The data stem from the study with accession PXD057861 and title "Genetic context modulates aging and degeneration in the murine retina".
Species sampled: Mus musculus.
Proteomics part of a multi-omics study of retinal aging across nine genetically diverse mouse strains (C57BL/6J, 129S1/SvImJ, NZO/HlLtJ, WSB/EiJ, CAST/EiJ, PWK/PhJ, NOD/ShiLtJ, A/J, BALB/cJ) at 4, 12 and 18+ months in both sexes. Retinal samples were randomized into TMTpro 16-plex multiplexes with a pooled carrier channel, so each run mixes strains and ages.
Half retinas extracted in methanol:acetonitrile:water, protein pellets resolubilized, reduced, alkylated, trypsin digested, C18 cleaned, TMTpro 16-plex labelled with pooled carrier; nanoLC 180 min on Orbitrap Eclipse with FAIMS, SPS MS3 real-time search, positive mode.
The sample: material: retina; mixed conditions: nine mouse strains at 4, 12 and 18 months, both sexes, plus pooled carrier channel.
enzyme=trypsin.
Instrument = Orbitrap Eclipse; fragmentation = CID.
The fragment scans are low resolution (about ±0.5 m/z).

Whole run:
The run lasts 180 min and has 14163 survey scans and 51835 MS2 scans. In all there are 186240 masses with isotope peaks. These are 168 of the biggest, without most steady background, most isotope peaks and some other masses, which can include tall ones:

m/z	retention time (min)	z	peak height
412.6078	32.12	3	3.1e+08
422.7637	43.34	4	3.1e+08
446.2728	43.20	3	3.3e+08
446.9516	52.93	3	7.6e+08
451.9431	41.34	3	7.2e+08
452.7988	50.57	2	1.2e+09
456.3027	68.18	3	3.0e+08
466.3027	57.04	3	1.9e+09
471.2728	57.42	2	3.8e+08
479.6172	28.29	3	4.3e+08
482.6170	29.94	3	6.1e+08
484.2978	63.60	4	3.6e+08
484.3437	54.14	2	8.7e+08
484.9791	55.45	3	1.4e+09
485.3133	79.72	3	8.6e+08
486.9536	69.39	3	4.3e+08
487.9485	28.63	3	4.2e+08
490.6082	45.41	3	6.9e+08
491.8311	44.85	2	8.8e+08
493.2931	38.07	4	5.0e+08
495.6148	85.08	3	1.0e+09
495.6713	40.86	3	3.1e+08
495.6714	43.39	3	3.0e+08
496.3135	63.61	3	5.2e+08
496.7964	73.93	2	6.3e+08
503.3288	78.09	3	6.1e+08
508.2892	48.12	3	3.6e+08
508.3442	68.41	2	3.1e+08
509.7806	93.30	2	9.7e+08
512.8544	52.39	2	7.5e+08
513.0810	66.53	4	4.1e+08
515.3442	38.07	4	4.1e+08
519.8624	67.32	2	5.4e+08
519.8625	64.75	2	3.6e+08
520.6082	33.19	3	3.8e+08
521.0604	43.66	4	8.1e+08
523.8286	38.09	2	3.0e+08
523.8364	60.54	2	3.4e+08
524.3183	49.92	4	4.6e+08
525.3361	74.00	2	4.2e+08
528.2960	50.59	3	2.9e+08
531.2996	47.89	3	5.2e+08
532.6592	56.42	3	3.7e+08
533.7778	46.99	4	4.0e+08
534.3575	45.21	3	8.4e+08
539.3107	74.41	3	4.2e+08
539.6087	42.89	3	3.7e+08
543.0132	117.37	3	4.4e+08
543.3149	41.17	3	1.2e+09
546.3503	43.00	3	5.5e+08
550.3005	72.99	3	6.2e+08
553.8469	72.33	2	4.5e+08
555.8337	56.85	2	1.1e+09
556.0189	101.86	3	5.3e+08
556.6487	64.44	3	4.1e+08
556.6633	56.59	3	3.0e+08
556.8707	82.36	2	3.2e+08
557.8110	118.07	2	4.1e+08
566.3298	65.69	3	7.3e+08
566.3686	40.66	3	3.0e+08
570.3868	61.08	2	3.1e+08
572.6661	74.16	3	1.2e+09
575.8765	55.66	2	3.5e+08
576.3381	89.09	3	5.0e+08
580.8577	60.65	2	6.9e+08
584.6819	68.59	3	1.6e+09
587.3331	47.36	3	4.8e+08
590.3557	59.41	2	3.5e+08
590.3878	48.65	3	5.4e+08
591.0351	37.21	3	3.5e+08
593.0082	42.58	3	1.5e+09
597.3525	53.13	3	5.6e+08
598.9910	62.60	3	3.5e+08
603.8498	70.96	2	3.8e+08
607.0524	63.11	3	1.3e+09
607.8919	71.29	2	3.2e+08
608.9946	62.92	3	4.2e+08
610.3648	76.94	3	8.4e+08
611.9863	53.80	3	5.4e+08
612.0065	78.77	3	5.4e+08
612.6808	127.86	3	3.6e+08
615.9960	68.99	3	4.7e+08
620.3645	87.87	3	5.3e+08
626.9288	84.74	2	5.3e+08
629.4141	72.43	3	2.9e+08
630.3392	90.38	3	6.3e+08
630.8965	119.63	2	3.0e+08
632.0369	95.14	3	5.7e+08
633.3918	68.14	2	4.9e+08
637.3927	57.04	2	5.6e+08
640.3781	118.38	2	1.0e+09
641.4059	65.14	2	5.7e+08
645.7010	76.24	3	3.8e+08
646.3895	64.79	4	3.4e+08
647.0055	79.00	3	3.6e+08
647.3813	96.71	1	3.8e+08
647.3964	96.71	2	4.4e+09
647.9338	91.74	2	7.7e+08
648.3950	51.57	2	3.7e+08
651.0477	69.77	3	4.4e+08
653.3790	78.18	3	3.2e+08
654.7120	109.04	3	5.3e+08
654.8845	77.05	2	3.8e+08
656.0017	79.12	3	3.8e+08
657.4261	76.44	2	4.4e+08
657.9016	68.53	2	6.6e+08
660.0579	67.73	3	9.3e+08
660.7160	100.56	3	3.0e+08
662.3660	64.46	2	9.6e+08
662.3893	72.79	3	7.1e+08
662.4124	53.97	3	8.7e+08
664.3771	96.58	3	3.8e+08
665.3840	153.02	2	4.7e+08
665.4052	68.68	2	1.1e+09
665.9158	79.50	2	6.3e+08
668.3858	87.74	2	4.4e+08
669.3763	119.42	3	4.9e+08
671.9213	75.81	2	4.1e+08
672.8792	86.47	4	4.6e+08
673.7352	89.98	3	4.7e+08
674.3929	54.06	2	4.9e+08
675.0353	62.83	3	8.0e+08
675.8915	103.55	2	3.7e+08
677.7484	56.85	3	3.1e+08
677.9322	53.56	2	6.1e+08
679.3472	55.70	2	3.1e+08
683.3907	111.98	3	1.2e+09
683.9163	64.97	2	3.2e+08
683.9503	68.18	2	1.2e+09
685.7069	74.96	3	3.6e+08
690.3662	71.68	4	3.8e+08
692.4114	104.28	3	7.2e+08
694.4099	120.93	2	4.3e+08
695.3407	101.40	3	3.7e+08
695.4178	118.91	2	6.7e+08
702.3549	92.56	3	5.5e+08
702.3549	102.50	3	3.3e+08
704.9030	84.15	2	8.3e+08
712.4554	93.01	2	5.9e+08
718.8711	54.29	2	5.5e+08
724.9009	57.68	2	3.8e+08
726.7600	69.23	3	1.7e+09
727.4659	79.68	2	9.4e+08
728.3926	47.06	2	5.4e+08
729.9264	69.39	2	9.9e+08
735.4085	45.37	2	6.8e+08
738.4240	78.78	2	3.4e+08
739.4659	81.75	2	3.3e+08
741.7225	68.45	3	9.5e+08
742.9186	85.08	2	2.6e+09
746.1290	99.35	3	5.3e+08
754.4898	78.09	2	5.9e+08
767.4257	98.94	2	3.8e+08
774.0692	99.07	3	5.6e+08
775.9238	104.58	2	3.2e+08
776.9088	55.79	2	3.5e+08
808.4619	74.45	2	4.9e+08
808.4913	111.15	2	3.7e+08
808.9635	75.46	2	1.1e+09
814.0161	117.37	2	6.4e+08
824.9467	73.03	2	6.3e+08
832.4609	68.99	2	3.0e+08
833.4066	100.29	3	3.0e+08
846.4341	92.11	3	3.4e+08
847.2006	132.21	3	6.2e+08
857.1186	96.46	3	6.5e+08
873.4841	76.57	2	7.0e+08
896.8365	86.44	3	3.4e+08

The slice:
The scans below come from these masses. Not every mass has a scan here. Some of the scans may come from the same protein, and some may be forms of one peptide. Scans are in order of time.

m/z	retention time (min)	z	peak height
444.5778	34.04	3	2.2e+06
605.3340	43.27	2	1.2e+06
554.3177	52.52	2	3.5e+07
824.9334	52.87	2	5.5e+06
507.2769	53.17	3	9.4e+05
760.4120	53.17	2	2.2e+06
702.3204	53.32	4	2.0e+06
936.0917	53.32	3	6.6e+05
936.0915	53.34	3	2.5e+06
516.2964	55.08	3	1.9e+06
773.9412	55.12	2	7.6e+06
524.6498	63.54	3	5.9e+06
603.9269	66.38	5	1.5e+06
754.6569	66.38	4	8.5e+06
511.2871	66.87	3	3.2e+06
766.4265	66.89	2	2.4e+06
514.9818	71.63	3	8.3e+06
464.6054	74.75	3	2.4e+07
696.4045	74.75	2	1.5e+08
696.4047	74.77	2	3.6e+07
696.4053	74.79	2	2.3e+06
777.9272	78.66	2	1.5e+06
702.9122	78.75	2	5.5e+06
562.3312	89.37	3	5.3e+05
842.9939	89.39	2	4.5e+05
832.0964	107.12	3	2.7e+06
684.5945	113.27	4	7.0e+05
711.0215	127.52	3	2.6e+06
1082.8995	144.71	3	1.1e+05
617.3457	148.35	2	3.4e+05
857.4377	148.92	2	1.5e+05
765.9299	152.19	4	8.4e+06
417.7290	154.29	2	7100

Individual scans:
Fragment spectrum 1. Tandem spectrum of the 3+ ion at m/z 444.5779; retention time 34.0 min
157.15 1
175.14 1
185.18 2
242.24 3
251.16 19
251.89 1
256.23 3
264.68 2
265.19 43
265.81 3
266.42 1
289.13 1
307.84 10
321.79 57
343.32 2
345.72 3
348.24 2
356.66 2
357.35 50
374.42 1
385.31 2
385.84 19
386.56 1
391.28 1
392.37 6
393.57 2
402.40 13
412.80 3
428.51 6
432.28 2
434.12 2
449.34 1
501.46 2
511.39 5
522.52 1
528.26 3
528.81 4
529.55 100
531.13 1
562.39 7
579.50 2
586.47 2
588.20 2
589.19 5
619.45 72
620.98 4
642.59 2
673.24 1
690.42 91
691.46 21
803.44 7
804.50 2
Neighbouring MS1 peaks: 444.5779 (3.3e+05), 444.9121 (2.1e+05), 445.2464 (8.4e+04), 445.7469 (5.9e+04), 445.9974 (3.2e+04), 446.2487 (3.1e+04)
Peaks accounted for: b2++ = 265.19; b3++ = 321.79; y6++ = 345.72; b4++ = 357.35; b5++ = 385.84; b1 = 392.37; y7++ = 402.40; a2 = 501.46; b2-H2O = 511.39; b2 = 529.55; y4 = 562.39; y5 = 619.45; b3 = 642.59; y6 = 690.42; y6 isotope = 691.46; y7 = 803.44; y7 isotope = 804.50
Top hit: [TMTpro]-SHIAGLC[Carbamidomethyl]NR - high, 99%
Source protein: Sodium/potassium-transporting ATPase subunit alpha-3 (Atp1a3, Q6PIC6)

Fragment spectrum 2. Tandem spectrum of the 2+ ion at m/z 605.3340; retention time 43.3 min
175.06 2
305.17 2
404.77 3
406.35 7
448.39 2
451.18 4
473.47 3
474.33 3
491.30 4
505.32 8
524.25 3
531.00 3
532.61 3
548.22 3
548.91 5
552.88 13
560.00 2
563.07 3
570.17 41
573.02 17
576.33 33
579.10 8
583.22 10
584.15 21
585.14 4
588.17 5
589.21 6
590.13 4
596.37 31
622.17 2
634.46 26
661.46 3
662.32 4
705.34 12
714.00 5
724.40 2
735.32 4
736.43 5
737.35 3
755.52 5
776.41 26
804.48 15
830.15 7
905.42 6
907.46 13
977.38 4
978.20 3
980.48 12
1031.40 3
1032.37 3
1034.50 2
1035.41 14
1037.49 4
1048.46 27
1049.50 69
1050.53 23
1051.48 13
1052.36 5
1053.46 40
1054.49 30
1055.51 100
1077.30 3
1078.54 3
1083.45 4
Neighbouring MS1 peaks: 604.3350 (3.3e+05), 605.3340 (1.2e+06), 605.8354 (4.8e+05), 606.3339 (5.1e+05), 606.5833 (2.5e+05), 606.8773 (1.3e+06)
Peaks accounted for: y1 = 175.06; b1 = 406.35; y5 = 576.33; precursor-H2O++ = 596.37; b3 = 634.46; y6 or b4 = 705.34; b5 = 776.41; y7 = 804.48; b6 = 907.46; b7 = 1035.41
Top hit: [TMTpro]-TVEAAMQR - high, 99%
Source protein: F-box only protein 22 (Fbxo22, Q78JE5)

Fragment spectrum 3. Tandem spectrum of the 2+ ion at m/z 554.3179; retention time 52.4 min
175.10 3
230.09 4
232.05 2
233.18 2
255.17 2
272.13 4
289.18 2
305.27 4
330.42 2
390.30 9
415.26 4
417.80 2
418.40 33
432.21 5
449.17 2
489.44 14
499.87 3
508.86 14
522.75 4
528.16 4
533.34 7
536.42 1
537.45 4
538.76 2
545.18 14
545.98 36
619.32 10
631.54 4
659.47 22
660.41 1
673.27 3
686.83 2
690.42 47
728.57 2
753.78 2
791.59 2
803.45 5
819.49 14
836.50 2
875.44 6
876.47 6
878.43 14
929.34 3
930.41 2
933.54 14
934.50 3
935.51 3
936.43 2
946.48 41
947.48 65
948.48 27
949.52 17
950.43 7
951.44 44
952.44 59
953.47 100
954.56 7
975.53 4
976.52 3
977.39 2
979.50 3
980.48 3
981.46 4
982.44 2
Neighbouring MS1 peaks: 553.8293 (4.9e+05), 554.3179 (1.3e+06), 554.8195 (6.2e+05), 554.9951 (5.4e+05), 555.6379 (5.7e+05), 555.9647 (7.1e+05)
Against scan 1, this peptide measures about 224.09 Da lighter. The peaks in common include that scan's y5 and y6. Moved by the same mass: scan 1's b3 to 418.40 (b1 here).
Peaks accounted for: y1 = 175.10; y2-NH3 = 272.13; y2 = 289.18; a1 = 390.30; b1 = 418.40; y3-NH3 = 432.21; y3 = 449.17; b2 = 489.44; y5 = 619.32; a4 = 631.54; b4 = 659.47; b4 isotope = 660.41; y6-NH3 = 673.27; y6 = 690.42; b5 = 819.49; b6 = 933.54; b6 isotope = 934.50
Top hit: [TMTpro]-IAGLC[Carbamidomethyl]NR - high, 99%
Source protein: Sodium/potassium-transporting ATPase subunit alpha-3 (Atp1a3, Q6PIC6) (or a close relative)

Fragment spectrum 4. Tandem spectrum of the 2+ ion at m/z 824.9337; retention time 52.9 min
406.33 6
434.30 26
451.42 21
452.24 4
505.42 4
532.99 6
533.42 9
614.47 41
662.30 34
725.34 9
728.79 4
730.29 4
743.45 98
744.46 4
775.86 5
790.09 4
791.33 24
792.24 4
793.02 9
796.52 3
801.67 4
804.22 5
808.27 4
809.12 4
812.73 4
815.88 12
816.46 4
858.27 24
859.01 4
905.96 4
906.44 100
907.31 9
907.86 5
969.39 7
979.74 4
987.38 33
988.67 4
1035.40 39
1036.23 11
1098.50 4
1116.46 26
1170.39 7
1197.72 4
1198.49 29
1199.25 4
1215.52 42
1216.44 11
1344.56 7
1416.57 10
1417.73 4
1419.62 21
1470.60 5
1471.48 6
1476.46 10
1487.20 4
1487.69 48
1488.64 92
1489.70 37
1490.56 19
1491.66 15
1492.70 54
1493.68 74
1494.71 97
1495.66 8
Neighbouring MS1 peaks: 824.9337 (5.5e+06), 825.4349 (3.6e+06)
Peaks accounted for: a1 = 406.33; b1 or y1-NH3 = 434.30; y1 = 451.42; y1 isotope = 452.24; a2 = 505.42; b2 = 533.42; y2 = 614.47; b3 = 662.30; y3-H2O = 725.34; y3 = 743.45; y3 isotope = 744.46; b4 = 791.33; b4 isotope = 792.24; precursor-H2O++ = 815.88; y4 = 858.27; b5 = 906.44; b5 isotope = 907.31; y5-H2O = 969.39; y5 = 987.38; b6 = 1035.40; b6 isotope = 1036.23; y6-H2O = 1098.50; y6 = 1116.46; a7 = 1170.39; b7 = 1198.49; y7 = 1215.52; y7 isotope = 1216.44
Top hit: [TMTpro]-EVEEDEYK[TMTpro] - high, 99%
Source protein: Endoplasmin (Hsp90b1, P08113)

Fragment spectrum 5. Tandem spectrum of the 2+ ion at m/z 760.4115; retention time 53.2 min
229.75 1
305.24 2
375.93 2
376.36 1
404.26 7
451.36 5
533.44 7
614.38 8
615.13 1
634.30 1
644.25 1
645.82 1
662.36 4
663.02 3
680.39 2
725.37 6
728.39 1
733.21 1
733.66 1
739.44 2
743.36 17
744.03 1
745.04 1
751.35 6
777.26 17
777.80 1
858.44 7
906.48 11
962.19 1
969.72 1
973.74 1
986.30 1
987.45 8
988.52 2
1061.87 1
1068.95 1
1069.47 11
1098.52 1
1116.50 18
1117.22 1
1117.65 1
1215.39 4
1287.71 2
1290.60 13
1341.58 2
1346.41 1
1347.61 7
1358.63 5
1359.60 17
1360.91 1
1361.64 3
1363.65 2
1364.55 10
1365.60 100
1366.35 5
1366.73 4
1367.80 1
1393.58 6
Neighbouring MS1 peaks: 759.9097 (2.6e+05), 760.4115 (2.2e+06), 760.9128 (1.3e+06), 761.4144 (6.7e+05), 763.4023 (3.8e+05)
Relative to scan 4, the neutral mass is about 129.04 Da lighter. Recurring here: that scan's y1, y2, y3, y4, y5 and y6. Shifted by that mass: scan 4's b2 to 404.26 (b1 here), b3 to 533.44 (b2 here), b4 to 662.36 (b3 here), b5 to 777.26 (b4 here), b6 to 906.48 (b5 here).
Peaks accounted for: b1 = 404.26; y1 = 451.36; b2 = 533.44; y2 = 614.38; b3 = 662.36; y3-H2O = 725.37; y3 = 743.36; precursor-H2O++ = 751.35; b4 = 777.26; y4 = 858.44; b5 = 906.48; y5 = 987.45; y5 isotope = 988.52; b6 = 1069.47; y6 = 1116.50
Top hit: [TMTpro]-VEEDEYK[TMTpro] - high, 99%
Source protein: Endoplasmin (Hsp90b1, P08113)

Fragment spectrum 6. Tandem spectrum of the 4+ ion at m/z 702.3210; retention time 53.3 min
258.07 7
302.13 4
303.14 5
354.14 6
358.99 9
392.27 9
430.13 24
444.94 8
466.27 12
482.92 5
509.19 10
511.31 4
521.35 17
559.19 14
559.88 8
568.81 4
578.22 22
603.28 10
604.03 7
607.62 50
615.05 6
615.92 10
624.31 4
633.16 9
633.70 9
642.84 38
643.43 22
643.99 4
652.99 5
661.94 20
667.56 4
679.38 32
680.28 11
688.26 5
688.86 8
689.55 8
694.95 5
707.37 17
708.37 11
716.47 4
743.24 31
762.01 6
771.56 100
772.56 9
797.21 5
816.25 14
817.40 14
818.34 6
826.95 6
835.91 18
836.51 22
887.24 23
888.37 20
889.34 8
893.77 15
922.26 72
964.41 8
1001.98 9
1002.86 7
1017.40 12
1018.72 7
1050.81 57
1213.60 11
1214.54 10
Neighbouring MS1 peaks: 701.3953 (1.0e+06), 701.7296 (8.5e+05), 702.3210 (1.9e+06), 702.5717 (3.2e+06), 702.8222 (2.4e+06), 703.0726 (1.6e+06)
Peaks accounted for: y4++ = 302.13; y2 = 303.14; y5++ = 358.99; b1 = 392.27; y7++ = 444.94; y3 = 466.27; b2 = 521.35; b3 = 578.22; y4 = 603.28; y10++ = 607.62; y17+++ = 615.05; y11++ = 642.84; b10++ = 661.94; a4 = 679.38; b11-H2O++ = 688.26; b4 or y12++ = 707.37; y5 = 716.47; y13++ = 743.24; b12++ = 762.01; y14++ = 771.56; y15-H2O++ = 826.95; y15++ = 835.91; y16++ = 893.77; y17++ = 922.26; b6 = 964.41; y18++ = 1001.98; y8 = 1017.40; y19++ = 1050.81; y10 = 1213.60; y10 isotope = 1214.54
Top hit: [TMTpro]-SEGEPC[Carbamidomethyl]GDEGAEAPVEGDIHYQR - high, 99%
Source protein: Vesicular inhibitory amino acid transporter (Slc32a1, O35633)

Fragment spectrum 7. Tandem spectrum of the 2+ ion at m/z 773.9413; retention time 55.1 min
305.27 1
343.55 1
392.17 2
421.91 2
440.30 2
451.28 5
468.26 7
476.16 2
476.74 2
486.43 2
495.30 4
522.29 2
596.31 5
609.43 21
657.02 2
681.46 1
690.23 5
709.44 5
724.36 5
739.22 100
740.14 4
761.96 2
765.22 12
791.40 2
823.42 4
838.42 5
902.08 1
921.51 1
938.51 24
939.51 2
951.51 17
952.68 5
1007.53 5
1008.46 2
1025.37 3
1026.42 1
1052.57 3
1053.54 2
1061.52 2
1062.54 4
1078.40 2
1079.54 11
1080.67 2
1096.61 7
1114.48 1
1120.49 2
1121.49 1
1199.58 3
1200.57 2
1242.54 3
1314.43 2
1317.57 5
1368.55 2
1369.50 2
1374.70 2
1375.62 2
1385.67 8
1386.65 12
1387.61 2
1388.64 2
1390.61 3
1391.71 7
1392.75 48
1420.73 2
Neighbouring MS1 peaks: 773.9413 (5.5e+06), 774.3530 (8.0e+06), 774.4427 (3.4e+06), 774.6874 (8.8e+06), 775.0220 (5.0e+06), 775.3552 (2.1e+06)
Peaks accounted for: a1 = 440.30; y1 = 451.28; b1 = 468.26; y2 = 522.29; y3 = 609.43; b4 = 739.22; b4 isotope = 740.14; precursor-H2O++ = 765.22; b7 = 938.51; b7 isotope = 939.51; b8-H2O = 1007.53; b8-H2O isotope = 1008.46; b8 = 1025.37; b8 isotope = 1026.42; y9-NH3 = 1062.54; y9 = 1079.54; y9 isotope = 1080.67; b9 = 1096.61
Top hit: [TMTpro]-YSSPAAGSAK[TMTpro] - fairly high, 95%
Source protein: Retinoblastoma-like protein 1 (Rbl1, Q64701)

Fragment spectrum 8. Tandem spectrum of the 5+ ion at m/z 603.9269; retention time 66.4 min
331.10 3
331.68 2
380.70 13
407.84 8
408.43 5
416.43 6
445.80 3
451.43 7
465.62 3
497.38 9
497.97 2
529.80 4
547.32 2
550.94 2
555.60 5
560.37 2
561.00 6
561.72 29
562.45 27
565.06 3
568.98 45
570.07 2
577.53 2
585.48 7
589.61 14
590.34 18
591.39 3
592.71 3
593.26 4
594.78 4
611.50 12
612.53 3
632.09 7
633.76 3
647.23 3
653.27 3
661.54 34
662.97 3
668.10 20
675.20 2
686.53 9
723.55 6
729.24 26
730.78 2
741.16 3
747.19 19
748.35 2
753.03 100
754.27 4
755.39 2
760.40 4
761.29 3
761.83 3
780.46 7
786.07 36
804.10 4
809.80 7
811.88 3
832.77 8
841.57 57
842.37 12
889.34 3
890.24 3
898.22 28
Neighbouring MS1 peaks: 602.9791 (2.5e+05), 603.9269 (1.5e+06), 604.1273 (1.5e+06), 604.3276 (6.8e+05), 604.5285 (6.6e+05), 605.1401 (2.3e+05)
Peaks accounted for: b5++ = 380.70; y5++ = 497.38; y6++ = 561.72; a3 = 562.45; b3 = 590.34; b3 isotope = 591.39; y7++ = 611.50; b4 = 661.54; y8++ = 668.10; y15+++ = 686.53; y16+++ = 729.24; y17+++ = 753.03; b5 = 760.40; y18+++ = 786.07; b14-H2O++ or b14-NH3++ = 832.77; b14++ = 841.57; b15++ = 898.22
Top hit: [TMTpro]-DLGAVAQVHAENGDIVEEEQK[TMTpro]R - high, 99%
Source protein: Dihydropyrimidinase-related protein 4 (Dpysl4, O35098)

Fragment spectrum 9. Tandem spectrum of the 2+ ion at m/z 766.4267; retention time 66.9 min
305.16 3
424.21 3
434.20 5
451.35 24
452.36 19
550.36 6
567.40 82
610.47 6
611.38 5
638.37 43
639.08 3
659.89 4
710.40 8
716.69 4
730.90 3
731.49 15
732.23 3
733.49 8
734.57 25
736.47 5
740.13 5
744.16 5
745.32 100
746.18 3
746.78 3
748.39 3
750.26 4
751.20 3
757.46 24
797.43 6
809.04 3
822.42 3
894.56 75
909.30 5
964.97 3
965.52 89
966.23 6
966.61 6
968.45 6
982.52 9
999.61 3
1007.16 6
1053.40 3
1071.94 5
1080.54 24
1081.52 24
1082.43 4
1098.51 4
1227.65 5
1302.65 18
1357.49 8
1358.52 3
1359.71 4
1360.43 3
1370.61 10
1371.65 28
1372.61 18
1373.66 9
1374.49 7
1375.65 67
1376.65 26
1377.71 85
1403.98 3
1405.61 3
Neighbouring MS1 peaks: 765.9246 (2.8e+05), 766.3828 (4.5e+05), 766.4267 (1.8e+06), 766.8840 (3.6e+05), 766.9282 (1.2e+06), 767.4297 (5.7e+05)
Peaks accounted for: y1 = 451.35; b1 = 452.36; y2 = 550.36; b2 = 567.40; a3 = 610.47; b3 = 638.37; y3 = 710.40; precursor-H2O++ = 757.46; y4 = 797.43; b5 = 822.42; y5 = 894.56; y6 = 965.52; b6 = 982.52; y7 = 1080.54
Top hit: [TMTpro]-FDAPSC[Carbamidomethyl]VK[TMTpro] - high, 99%
Source protein: Synaptophysin (Syp, Q62277)

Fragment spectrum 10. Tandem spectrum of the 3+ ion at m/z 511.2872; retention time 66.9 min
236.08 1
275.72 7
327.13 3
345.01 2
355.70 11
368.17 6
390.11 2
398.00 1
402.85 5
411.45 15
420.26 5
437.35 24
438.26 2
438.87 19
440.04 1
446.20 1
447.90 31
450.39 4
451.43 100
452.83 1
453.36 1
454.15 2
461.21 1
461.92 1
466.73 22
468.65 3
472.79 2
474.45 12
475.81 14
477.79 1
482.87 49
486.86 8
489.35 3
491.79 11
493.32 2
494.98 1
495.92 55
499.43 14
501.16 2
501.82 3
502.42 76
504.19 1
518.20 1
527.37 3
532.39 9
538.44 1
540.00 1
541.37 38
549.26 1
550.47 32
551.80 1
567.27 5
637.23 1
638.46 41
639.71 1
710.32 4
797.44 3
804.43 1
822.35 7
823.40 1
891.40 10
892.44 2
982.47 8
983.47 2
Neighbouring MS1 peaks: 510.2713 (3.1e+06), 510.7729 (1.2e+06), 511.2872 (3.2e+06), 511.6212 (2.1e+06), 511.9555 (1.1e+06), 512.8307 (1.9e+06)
The same neutral mass as scan 9, in a different charge state and at about the same time. Recurring here: that scan's b2, b3, b6, y1, y2 and y4.
Peaks accounted for: y2++ = 275.72; y3++ = 355.70; b5-H2O++ = 402.85; y5-H2O++ = 438.87; y5++ = 447.90; y1 = 451.43; y6-H2O++ = 474.45; b6-H2O++ or y6++ = 482.87; b6++ = 491.79; y2 = 550.47; b2 = 567.27; b3 = 638.46; y4 = 797.44; b6 = 982.47; b6 isotope = 983.47
Top hit: [TMTpro]-FDAPSC[Carbamidomethyl]VK[TMTpro] - high, 99%
Source protein: Synaptophysin (Syp, Q62277)

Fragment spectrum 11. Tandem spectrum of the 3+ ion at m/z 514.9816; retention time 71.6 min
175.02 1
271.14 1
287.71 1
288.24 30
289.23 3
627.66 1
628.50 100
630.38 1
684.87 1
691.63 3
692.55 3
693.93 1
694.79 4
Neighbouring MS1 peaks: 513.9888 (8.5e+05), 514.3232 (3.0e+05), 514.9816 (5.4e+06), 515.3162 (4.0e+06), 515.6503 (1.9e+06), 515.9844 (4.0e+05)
Peaks accounted for: y2 = 288.24; b8++ = 628.50
Top hit: [TMTpro]-EPRLVLDQLR - low, 40% / anything else - low, 60%
Source protein: Myosin-14 (Myh14, Q6URW6), if the peptide is right

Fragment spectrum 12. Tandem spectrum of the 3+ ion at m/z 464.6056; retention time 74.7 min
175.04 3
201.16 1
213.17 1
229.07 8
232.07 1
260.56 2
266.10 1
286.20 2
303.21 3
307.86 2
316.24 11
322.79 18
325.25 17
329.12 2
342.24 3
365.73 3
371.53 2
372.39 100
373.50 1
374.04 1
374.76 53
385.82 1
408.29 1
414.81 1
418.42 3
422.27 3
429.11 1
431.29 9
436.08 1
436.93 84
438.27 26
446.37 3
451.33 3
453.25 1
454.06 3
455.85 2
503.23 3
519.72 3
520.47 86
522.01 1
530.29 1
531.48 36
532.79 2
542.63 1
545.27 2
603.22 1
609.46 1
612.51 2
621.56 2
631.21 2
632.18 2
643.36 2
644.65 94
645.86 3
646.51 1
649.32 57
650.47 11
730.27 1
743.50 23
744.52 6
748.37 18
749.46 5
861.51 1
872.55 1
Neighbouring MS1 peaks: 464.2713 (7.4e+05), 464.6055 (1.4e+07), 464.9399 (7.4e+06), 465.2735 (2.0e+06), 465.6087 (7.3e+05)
Peaks accounted for: y1 = 175.04; y2 = 303.21; y5-H2O++ = 316.24; b3++ = 322.79; y5++ = 325.25; y6-H2O++ = 365.73; b4++ = 372.39; y6++ = 374.76; b1 = 418.42; y7-H2O++ = 422.27; y7++ = 431.29; b5++ = 436.93; y4 = 520.47; b2 = 531.48; b3 = 644.65; y5 = 649.32; y5 isotope = 650.47; b4 = 743.50; b4 isotope = 744.52; y6 = 748.37; y6 isotope = 749.46
Top hit: [TMTpro]-LIIVEGC[Carbamidomethyl]QR - high, 99%
Source protein: Sodium/potassium-transporting ATPase subunit alpha-3 (Atp1a3, Q6PIC6) (or a close relative)

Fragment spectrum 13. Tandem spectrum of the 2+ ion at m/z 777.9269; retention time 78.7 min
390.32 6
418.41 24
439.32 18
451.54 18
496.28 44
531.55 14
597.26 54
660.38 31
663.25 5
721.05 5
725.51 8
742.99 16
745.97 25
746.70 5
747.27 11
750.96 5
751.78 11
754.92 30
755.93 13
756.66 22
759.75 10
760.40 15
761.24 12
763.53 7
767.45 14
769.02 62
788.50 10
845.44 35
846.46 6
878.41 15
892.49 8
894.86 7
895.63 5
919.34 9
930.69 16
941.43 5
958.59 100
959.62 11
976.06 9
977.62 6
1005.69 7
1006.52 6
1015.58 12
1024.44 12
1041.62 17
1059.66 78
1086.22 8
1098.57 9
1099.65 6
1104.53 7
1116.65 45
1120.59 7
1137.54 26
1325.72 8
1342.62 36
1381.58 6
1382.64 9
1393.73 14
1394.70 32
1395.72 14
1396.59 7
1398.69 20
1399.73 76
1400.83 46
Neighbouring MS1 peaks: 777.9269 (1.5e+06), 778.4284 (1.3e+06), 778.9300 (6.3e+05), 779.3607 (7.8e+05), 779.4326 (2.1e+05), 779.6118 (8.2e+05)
Peaks accounted for: a1 = 390.32; b1 = 418.41; y4 or y9-H2O++ = 439.32; y5 = 496.28; b2 = 531.55; y6 = 597.26; b3 = 660.38; a4 = 760.40; y8 = 767.45; precursor-H2O++ = 769.02; b4 = 788.50; b5 = 845.44; b5 isotope = 846.46; y9-NH3 = 878.41; b6-NH3 = 941.43; b6 = 958.59; b6 isotope = 959.62; y10 = 1024.44; b7-H2O = 1041.62; b7 = 1059.66; b8-H2O = 1098.57; b8 = 1116.65; y11-NH3 = 1120.59; y11 = 1137.54; b10-NH3 = 1325.72; b10 = 1342.62; b11-NH3 = 1382.64; b11 = 1399.73; b11 isotope = 1400.83
Top hit: [TMTpro]-LLEQGITGPEGH - high, 99%
Source protein: Dihydropyrimidinase-related protein 4 (Dpysl4, O35098)

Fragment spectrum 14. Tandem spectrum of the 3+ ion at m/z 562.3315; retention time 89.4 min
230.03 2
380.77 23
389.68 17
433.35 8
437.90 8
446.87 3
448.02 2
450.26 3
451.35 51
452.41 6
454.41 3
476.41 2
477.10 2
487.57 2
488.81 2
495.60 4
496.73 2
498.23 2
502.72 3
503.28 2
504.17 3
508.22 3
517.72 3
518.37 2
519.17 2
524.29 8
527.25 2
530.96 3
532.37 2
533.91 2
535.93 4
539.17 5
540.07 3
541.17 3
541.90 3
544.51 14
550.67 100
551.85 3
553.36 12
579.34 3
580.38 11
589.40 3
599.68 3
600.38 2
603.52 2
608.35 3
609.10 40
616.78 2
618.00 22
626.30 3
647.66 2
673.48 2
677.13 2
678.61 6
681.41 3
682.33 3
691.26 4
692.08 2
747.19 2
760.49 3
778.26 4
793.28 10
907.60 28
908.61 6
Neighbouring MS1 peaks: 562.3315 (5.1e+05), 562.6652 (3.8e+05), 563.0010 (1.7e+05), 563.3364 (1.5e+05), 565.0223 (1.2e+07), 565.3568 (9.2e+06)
Peaks accounted for: y4-H2O++ = 380.77; y4++ = 389.68; y1-H2O = 433.35; y5++ = 446.87; y1 = 451.35; b7-H2O++ = 544.51; b7++ = 553.36; y2 = 580.38; b8-H2O++ = 609.10; b3 = 678.61; y3 = 681.41; b4 = 793.28; b5 = 907.60; b5 isotope = 908.61
Top hit: [TMTpro]-FLIDNPTEK[TMTpro] - high, 99%
Source protein: Cleavage and polyadenylation specificity factor subunit 2 (Cpsf2, O35218)

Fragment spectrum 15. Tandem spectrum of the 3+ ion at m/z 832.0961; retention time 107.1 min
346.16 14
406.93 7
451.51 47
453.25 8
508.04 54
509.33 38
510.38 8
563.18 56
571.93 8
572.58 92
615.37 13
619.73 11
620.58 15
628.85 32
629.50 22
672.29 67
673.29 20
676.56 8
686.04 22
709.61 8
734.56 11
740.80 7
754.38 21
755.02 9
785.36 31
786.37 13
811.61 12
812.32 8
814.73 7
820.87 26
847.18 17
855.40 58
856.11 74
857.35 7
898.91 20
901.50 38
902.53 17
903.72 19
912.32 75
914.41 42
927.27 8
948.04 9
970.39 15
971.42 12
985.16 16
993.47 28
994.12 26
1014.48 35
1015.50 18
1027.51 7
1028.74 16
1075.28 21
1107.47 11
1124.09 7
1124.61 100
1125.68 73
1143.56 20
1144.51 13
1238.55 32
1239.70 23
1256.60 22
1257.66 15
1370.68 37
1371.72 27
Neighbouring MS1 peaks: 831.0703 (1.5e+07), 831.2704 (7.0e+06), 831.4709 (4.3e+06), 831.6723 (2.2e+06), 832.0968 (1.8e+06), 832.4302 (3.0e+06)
Peaks accounted for: y3 = 346.16; y4 = 509.33; y4 isotope = 510.38; y10++ = 563.18; b2 = 615.37; y11++ = 619.73; b8++ = 628.85; y5 = 672.29; y5 isotope = 673.29; y12++ = 676.56; b9++ = 686.04; b10++ = 734.56; y13++ = 740.80; y6 = 785.36; y6 isotope = 786.37; b4-H2O = 812.32; b13++ = 855.40; b5 = 901.50; b5 isotope = 902.53; b14++ = 912.32; y8 = 970.39; b15++ = 993.47; b6 = 1014.48; b6 isotope = 1015.50; y9 = 1027.51; b16++ = 1075.28; y10-NH3 = 1107.47; y10 = 1124.61; y10 isotope = 1125.68; b7 = 1143.56; b7 isotope = 1144.51; y11 = 1238.55; y11 isotope = 1239.70; b8 = 1256.60; b8 isotope = 1257.66; b9 = 1370.68; b9 isotope = 1371.72
Top hit: [TMTpro]-FYSQAIELNPGNAIYYGNR - high, 99%
Source protein: Serine/threonine-protein phosphatase 5 (Ppp5c, Q60676)

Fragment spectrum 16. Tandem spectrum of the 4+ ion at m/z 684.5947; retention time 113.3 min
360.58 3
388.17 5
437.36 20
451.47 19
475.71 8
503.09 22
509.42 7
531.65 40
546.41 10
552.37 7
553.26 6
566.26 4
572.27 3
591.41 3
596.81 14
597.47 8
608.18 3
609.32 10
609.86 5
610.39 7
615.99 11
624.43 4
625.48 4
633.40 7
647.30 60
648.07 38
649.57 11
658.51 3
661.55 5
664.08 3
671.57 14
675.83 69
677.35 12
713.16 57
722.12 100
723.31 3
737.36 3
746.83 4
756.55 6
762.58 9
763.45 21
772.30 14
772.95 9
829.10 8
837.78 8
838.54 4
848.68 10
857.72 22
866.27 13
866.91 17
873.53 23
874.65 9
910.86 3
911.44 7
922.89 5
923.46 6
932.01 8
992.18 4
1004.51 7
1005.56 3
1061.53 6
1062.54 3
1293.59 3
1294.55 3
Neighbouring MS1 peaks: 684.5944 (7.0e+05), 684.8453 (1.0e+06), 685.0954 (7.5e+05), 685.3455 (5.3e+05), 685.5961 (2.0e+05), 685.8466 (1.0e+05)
Peaks accounted for: b5++ = 437.36; y1 = 451.47; b6++ = 503.09; b7++ = 531.65; b2 = 546.41; y2 = 552.37; y3-H2O = 591.41; b8++ = 596.81; y3 = 609.32; b9++ = 647.30; b3 = 677.35; y10++ = 722.12; y4 = 737.36; y11-H2O++ = 763.45; y11++ = 772.30; y12++ or b13-H2O++ = 837.78; y13++ = 866.27; b5 = 873.53; b5 isotope = 874.65; y14++ = 932.01; b6 = 1004.51; b6 isotope = 1005.56; b7 = 1061.53; b7 isotope = 1062.54; b9 = 1293.59
Top hit: [TMTpro]-LQMPVMGMTPADDFC[Carbamidomethyl]QGTK[TMTpro] - high, 99%
Source protein: Dihydropyrimidinase-related protein 4 (Dpysl4, O35098)

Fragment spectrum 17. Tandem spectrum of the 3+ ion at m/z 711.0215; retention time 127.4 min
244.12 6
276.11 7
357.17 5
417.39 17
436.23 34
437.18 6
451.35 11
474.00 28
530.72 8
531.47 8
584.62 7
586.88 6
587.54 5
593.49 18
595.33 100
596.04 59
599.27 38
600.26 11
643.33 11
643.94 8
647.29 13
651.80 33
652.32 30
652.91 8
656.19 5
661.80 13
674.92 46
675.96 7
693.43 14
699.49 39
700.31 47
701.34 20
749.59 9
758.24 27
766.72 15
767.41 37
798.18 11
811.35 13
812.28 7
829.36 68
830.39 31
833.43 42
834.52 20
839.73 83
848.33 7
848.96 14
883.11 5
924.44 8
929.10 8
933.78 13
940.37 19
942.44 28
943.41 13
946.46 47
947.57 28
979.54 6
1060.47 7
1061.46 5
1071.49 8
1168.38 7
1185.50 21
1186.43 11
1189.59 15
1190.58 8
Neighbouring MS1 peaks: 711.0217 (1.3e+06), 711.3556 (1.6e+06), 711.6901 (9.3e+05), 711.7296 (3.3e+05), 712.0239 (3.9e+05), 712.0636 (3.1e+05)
Peaks accounted for: y2 = 276.11; b4++ = 417.39; y3 = 436.23; y3 isotope = 437.18; b5++ = 474.00; y9++ = 593.49; b7++ = 595.33; y4 = 599.27; y4 isotope = 600.26; b3 = 647.29; b8++ = 651.80; y5 = 700.31; y5 isotope = 701.34; y6-H2O = 811.35; y6-H2O isotope = 812.28; y6 = 829.36; y6 isotope = 830.39; b4 = 833.43; b4 isotope = 834.52; y7-H2O = 924.44; y7 = 942.44; y7 isotope = 943.41; b5 = 946.46; b5 isotope = 947.57; b6 = 1060.47; b6 isotope = 1061.46; y8 = 1071.49; y9 = 1185.50; y9 isotope = 1186.43; b7 = 1189.59; b7 isotope = 1190.58
Top hit: [TMTpro]-LDNWLNELETYC[Carbamidomethyl]TR - high, 99%
Source protein: Ras-related protein Rab-18 (Rab18, P35293)

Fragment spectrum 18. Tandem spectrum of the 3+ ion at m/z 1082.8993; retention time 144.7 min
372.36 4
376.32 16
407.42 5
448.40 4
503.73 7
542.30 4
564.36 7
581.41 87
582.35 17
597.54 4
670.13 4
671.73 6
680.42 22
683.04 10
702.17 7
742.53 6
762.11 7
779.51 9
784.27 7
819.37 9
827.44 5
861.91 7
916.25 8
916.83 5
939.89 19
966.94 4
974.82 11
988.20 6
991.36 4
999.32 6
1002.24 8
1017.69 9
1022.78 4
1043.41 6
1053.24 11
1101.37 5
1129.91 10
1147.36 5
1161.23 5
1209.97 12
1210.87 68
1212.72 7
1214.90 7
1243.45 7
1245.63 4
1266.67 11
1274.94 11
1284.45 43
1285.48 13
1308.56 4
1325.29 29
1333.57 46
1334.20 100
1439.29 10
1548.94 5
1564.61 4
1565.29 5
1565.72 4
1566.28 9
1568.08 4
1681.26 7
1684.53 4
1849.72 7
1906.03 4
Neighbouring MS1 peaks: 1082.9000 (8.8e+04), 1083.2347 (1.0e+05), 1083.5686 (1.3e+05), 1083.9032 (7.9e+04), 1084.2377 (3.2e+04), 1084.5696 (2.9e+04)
Peaks accounted for: b1 = 376.32; b3-H2O = 542.30; y5-NH3 = 564.36; y5 = 581.41; y5 isotope = 582.35; y6 = 680.42; y14++ = 784.27; b6 = 819.37; y7 = 827.44; b18++ = 1017.69; y19++ = 1043.41; b19++ = 1053.24; b22++ = 1210.87; y11 = 1212.72; y23++ = 1214.90; y24++ = 1243.45; b23-H2O++ = 1274.94; b23++ = 1284.45; b11 = 1308.56; b24++ = 1333.57; y14-H2O = 1548.94
Top hit: [TMTpro]-APSDSGPGTSFLGSDPAWASNLFVPLPVR - fairly high, 90%
Source protein: Phytanoyl-CoA dioxygenase domain-containing protein 1 (Phyhd1, Q9DB26)

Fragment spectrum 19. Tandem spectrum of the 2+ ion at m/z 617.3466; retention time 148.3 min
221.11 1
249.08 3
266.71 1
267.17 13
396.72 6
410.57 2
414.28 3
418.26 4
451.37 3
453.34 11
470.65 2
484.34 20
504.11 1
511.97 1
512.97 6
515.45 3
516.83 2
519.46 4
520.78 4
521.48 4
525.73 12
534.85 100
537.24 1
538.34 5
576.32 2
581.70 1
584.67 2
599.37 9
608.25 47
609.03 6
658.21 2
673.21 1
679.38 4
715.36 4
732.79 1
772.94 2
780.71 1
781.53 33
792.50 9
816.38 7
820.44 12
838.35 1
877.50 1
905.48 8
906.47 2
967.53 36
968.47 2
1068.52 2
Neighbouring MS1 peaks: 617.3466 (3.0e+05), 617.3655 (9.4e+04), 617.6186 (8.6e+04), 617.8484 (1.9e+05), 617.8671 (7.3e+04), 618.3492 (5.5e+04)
Peaks accounted for: y2-H2O = 249.08; y2 = 267.17; y3 = 414.28; b1 = 418.26; b2 = 519.46; b3 = 576.32; precursor-H2O++ = 608.25; y6 = 715.36; a5 = 792.50; y7 = 816.38; b5 = 820.44; b6 = 967.53; b6 isotope = 968.47; b7 = 1068.52
Top hit: [TMTpro]-LTGPFFTF - high, 99%
Source protein: DnaJ homolog subfamily B member 2 (Dnajb2, Q9QYI5)

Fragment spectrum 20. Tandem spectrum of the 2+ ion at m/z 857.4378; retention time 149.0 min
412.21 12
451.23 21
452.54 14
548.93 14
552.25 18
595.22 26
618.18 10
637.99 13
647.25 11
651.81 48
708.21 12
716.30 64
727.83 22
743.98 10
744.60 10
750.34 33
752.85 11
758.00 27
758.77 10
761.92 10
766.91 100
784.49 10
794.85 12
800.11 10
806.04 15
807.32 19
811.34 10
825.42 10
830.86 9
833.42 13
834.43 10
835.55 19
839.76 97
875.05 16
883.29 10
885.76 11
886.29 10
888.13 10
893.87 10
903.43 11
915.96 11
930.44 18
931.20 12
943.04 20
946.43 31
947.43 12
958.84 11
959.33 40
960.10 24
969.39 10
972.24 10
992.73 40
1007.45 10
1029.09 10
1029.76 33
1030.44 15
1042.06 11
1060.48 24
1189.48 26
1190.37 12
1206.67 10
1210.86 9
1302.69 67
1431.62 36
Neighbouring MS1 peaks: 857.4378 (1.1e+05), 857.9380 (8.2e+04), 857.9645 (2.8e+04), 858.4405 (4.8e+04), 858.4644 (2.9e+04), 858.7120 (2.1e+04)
Compared with scan 17, the neutral mass is about 417.18 Da lighter. Shared peaks include scan 17's b3, b4, b5, b6 and b7. Shifted by that mass: scan 17's y6 to 412.21 (y3 here).
Peaks accounted for: y3 = 412.21; b3 = 647.25; b4 = 833.42; b5 = 946.43; b5 isotope = 947.43; b6 = 1060.48; b7 = 1189.48; b7 isotope = 1190.37; b8 = 1302.69; b9 = 1431.62
Top hit: [TMTpro]-LDNWLNELETY - fairly high, 90%
Source protein: Ras-related protein Rab-18 (Rab18, P35293)

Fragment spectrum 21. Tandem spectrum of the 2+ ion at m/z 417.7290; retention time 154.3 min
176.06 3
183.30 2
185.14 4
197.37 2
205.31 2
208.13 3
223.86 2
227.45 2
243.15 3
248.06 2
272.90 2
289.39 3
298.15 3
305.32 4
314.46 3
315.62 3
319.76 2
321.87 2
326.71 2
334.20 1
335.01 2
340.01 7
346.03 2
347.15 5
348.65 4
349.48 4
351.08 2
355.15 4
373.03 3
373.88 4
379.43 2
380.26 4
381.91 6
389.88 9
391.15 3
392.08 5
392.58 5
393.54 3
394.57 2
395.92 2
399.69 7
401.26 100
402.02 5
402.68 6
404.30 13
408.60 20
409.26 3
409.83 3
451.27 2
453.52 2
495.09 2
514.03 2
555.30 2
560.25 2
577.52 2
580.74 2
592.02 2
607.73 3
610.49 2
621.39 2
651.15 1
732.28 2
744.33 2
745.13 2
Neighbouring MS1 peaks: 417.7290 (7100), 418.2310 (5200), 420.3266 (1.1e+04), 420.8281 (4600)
Peaks accounted for: no assignments
Top hit: not identified

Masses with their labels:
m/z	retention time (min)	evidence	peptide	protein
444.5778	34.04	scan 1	[TMTpro]-SHIAGLC[Carbamidomethyl]NR	Atp1a3
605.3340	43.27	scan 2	[TMTpro]-TVEAAMQR	Fbxo22
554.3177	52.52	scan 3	[TMTpro]-IAGLC[Carbamidomethyl]NR	Atp1a3 (or a close relative)
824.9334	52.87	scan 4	[TMTpro]-EVEEDEYK[TMTpro]	Hsp90b1
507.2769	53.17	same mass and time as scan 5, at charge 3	[TMTpro]-VEEDEYK[TMTpro]	Hsp90b1
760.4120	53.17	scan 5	[TMTpro]-VEEDEYK[TMTpro]	Hsp90b1
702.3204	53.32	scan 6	[TMTpro]-SEGEPC[Carbamidomethyl]GDEGAEAPVEGDIHYQR	Slc32a1
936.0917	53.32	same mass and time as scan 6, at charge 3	[TMTpro]-SEGEPC[Carbamidomethyl]GDEGAEAPVEGDIHYQR	Slc32a1
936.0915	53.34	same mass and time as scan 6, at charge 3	[TMTpro]-SEGEPC[Carbamidomethyl]GDEGAEAPVEGDIHYQR	Slc32a1
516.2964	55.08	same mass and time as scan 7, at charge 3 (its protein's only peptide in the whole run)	[TMTpro]-YSSPAAGSAK[TMTpro]	Rbl1 (rests on one peptide)
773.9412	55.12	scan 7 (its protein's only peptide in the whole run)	[TMTpro]-YSSPAAGSAK[TMTpro]	Rbl1 (rests on one peptide)
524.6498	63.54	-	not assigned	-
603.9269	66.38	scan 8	[TMTpro]-DLGAVAQVHAENGDIVEEEQK[TMTpro]R	Dpysl4
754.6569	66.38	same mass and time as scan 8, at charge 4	[TMTpro]-DLGAVAQVHAENGDIVEEEQK[TMTpro]R	Dpysl4
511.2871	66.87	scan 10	[TMTpro]-FDAPSC[Carbamidomethyl]VK[TMTpro]	Syp
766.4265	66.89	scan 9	[TMTpro]-FDAPSC[Carbamidomethyl]VK[TMTpro]	Syp
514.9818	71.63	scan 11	[TMTpro]-EPRLVLDQLR (only a guess)	Myh14, if the peptide is right
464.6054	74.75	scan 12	[TMTpro]-LIIVEGC[Carbamidomethyl]QR	Atp1a3 (or a close relative)
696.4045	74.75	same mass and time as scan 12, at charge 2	[TMTpro]-LIIVEGC[Carbamidomethyl]QR	Atp1a3 (or a close relative)
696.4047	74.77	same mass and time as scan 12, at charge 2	[TMTpro]-LIIVEGC[Carbamidomethyl]QR	Atp1a3 (or a close relative)
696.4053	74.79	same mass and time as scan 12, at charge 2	[TMTpro]-LIIVEGC[Carbamidomethyl]QR	Atp1a3 (or a close relative)
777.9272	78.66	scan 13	[TMTpro]-LLEQGITGPEGH	Dpysl4
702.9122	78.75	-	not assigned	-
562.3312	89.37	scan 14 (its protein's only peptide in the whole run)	[TMTpro]-FLIDNPTEK[TMTpro]	Cpsf2 (rests on one peptide)
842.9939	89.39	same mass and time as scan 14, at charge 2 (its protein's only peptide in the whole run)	[TMTpro]-FLIDNPTEK[TMTpro]	Cpsf2 (rests on one peptide)
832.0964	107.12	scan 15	[TMTpro]-FYSQAIELNPGNAIYYGNR	Ppp5c
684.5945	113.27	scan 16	[TMTpro]-LQMPVMGMTPADDFC[Carbamidomethyl]QGTK[TMTpro]	Dpysl4
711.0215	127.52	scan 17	[TMTpro]-LDNWLNELETYC[Carbamidomethyl]TR	Rab18
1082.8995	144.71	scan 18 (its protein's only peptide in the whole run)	[TMTpro]-APSDSGPGTSFLGSDPAWASNLFVPLPVR	Phyhd1 (rests on one peptide)
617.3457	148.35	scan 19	[TMTpro]-LTGPFFTF	Dnajb2
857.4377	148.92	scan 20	[TMTpro]-LDNWLNELETY	Rab18
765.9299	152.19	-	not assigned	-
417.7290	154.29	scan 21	not assigned	-

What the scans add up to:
- Scans 1, 3 and 12: 3 peptides of Sodium/potassium-transporting ATPase subunit alpha-3 (Atp1a3, Q6PIC6). These scans cover residues 412-420 and 689-697 of its 1013 residues. 2 of the peptides could also come from a close relative.
- Scans 4 and 5: 2 peptides of Endoplasmin (Hsp90b1, P08113). These scans cover residues 349-356 of its 802 residues.
- Scans 8, 13 and 16: 3 peptides of Dihydropyrimidinase-related protein 4 (Dpysl4, O35098). These scans cover residues 76-94 and 190-223 of its 572 residues.
- Scans 17 and 20: 2 peptides of Ras-related protein Rab-18 (Rab18, P35293). These scans cover residues 99-112 of its 206 residues.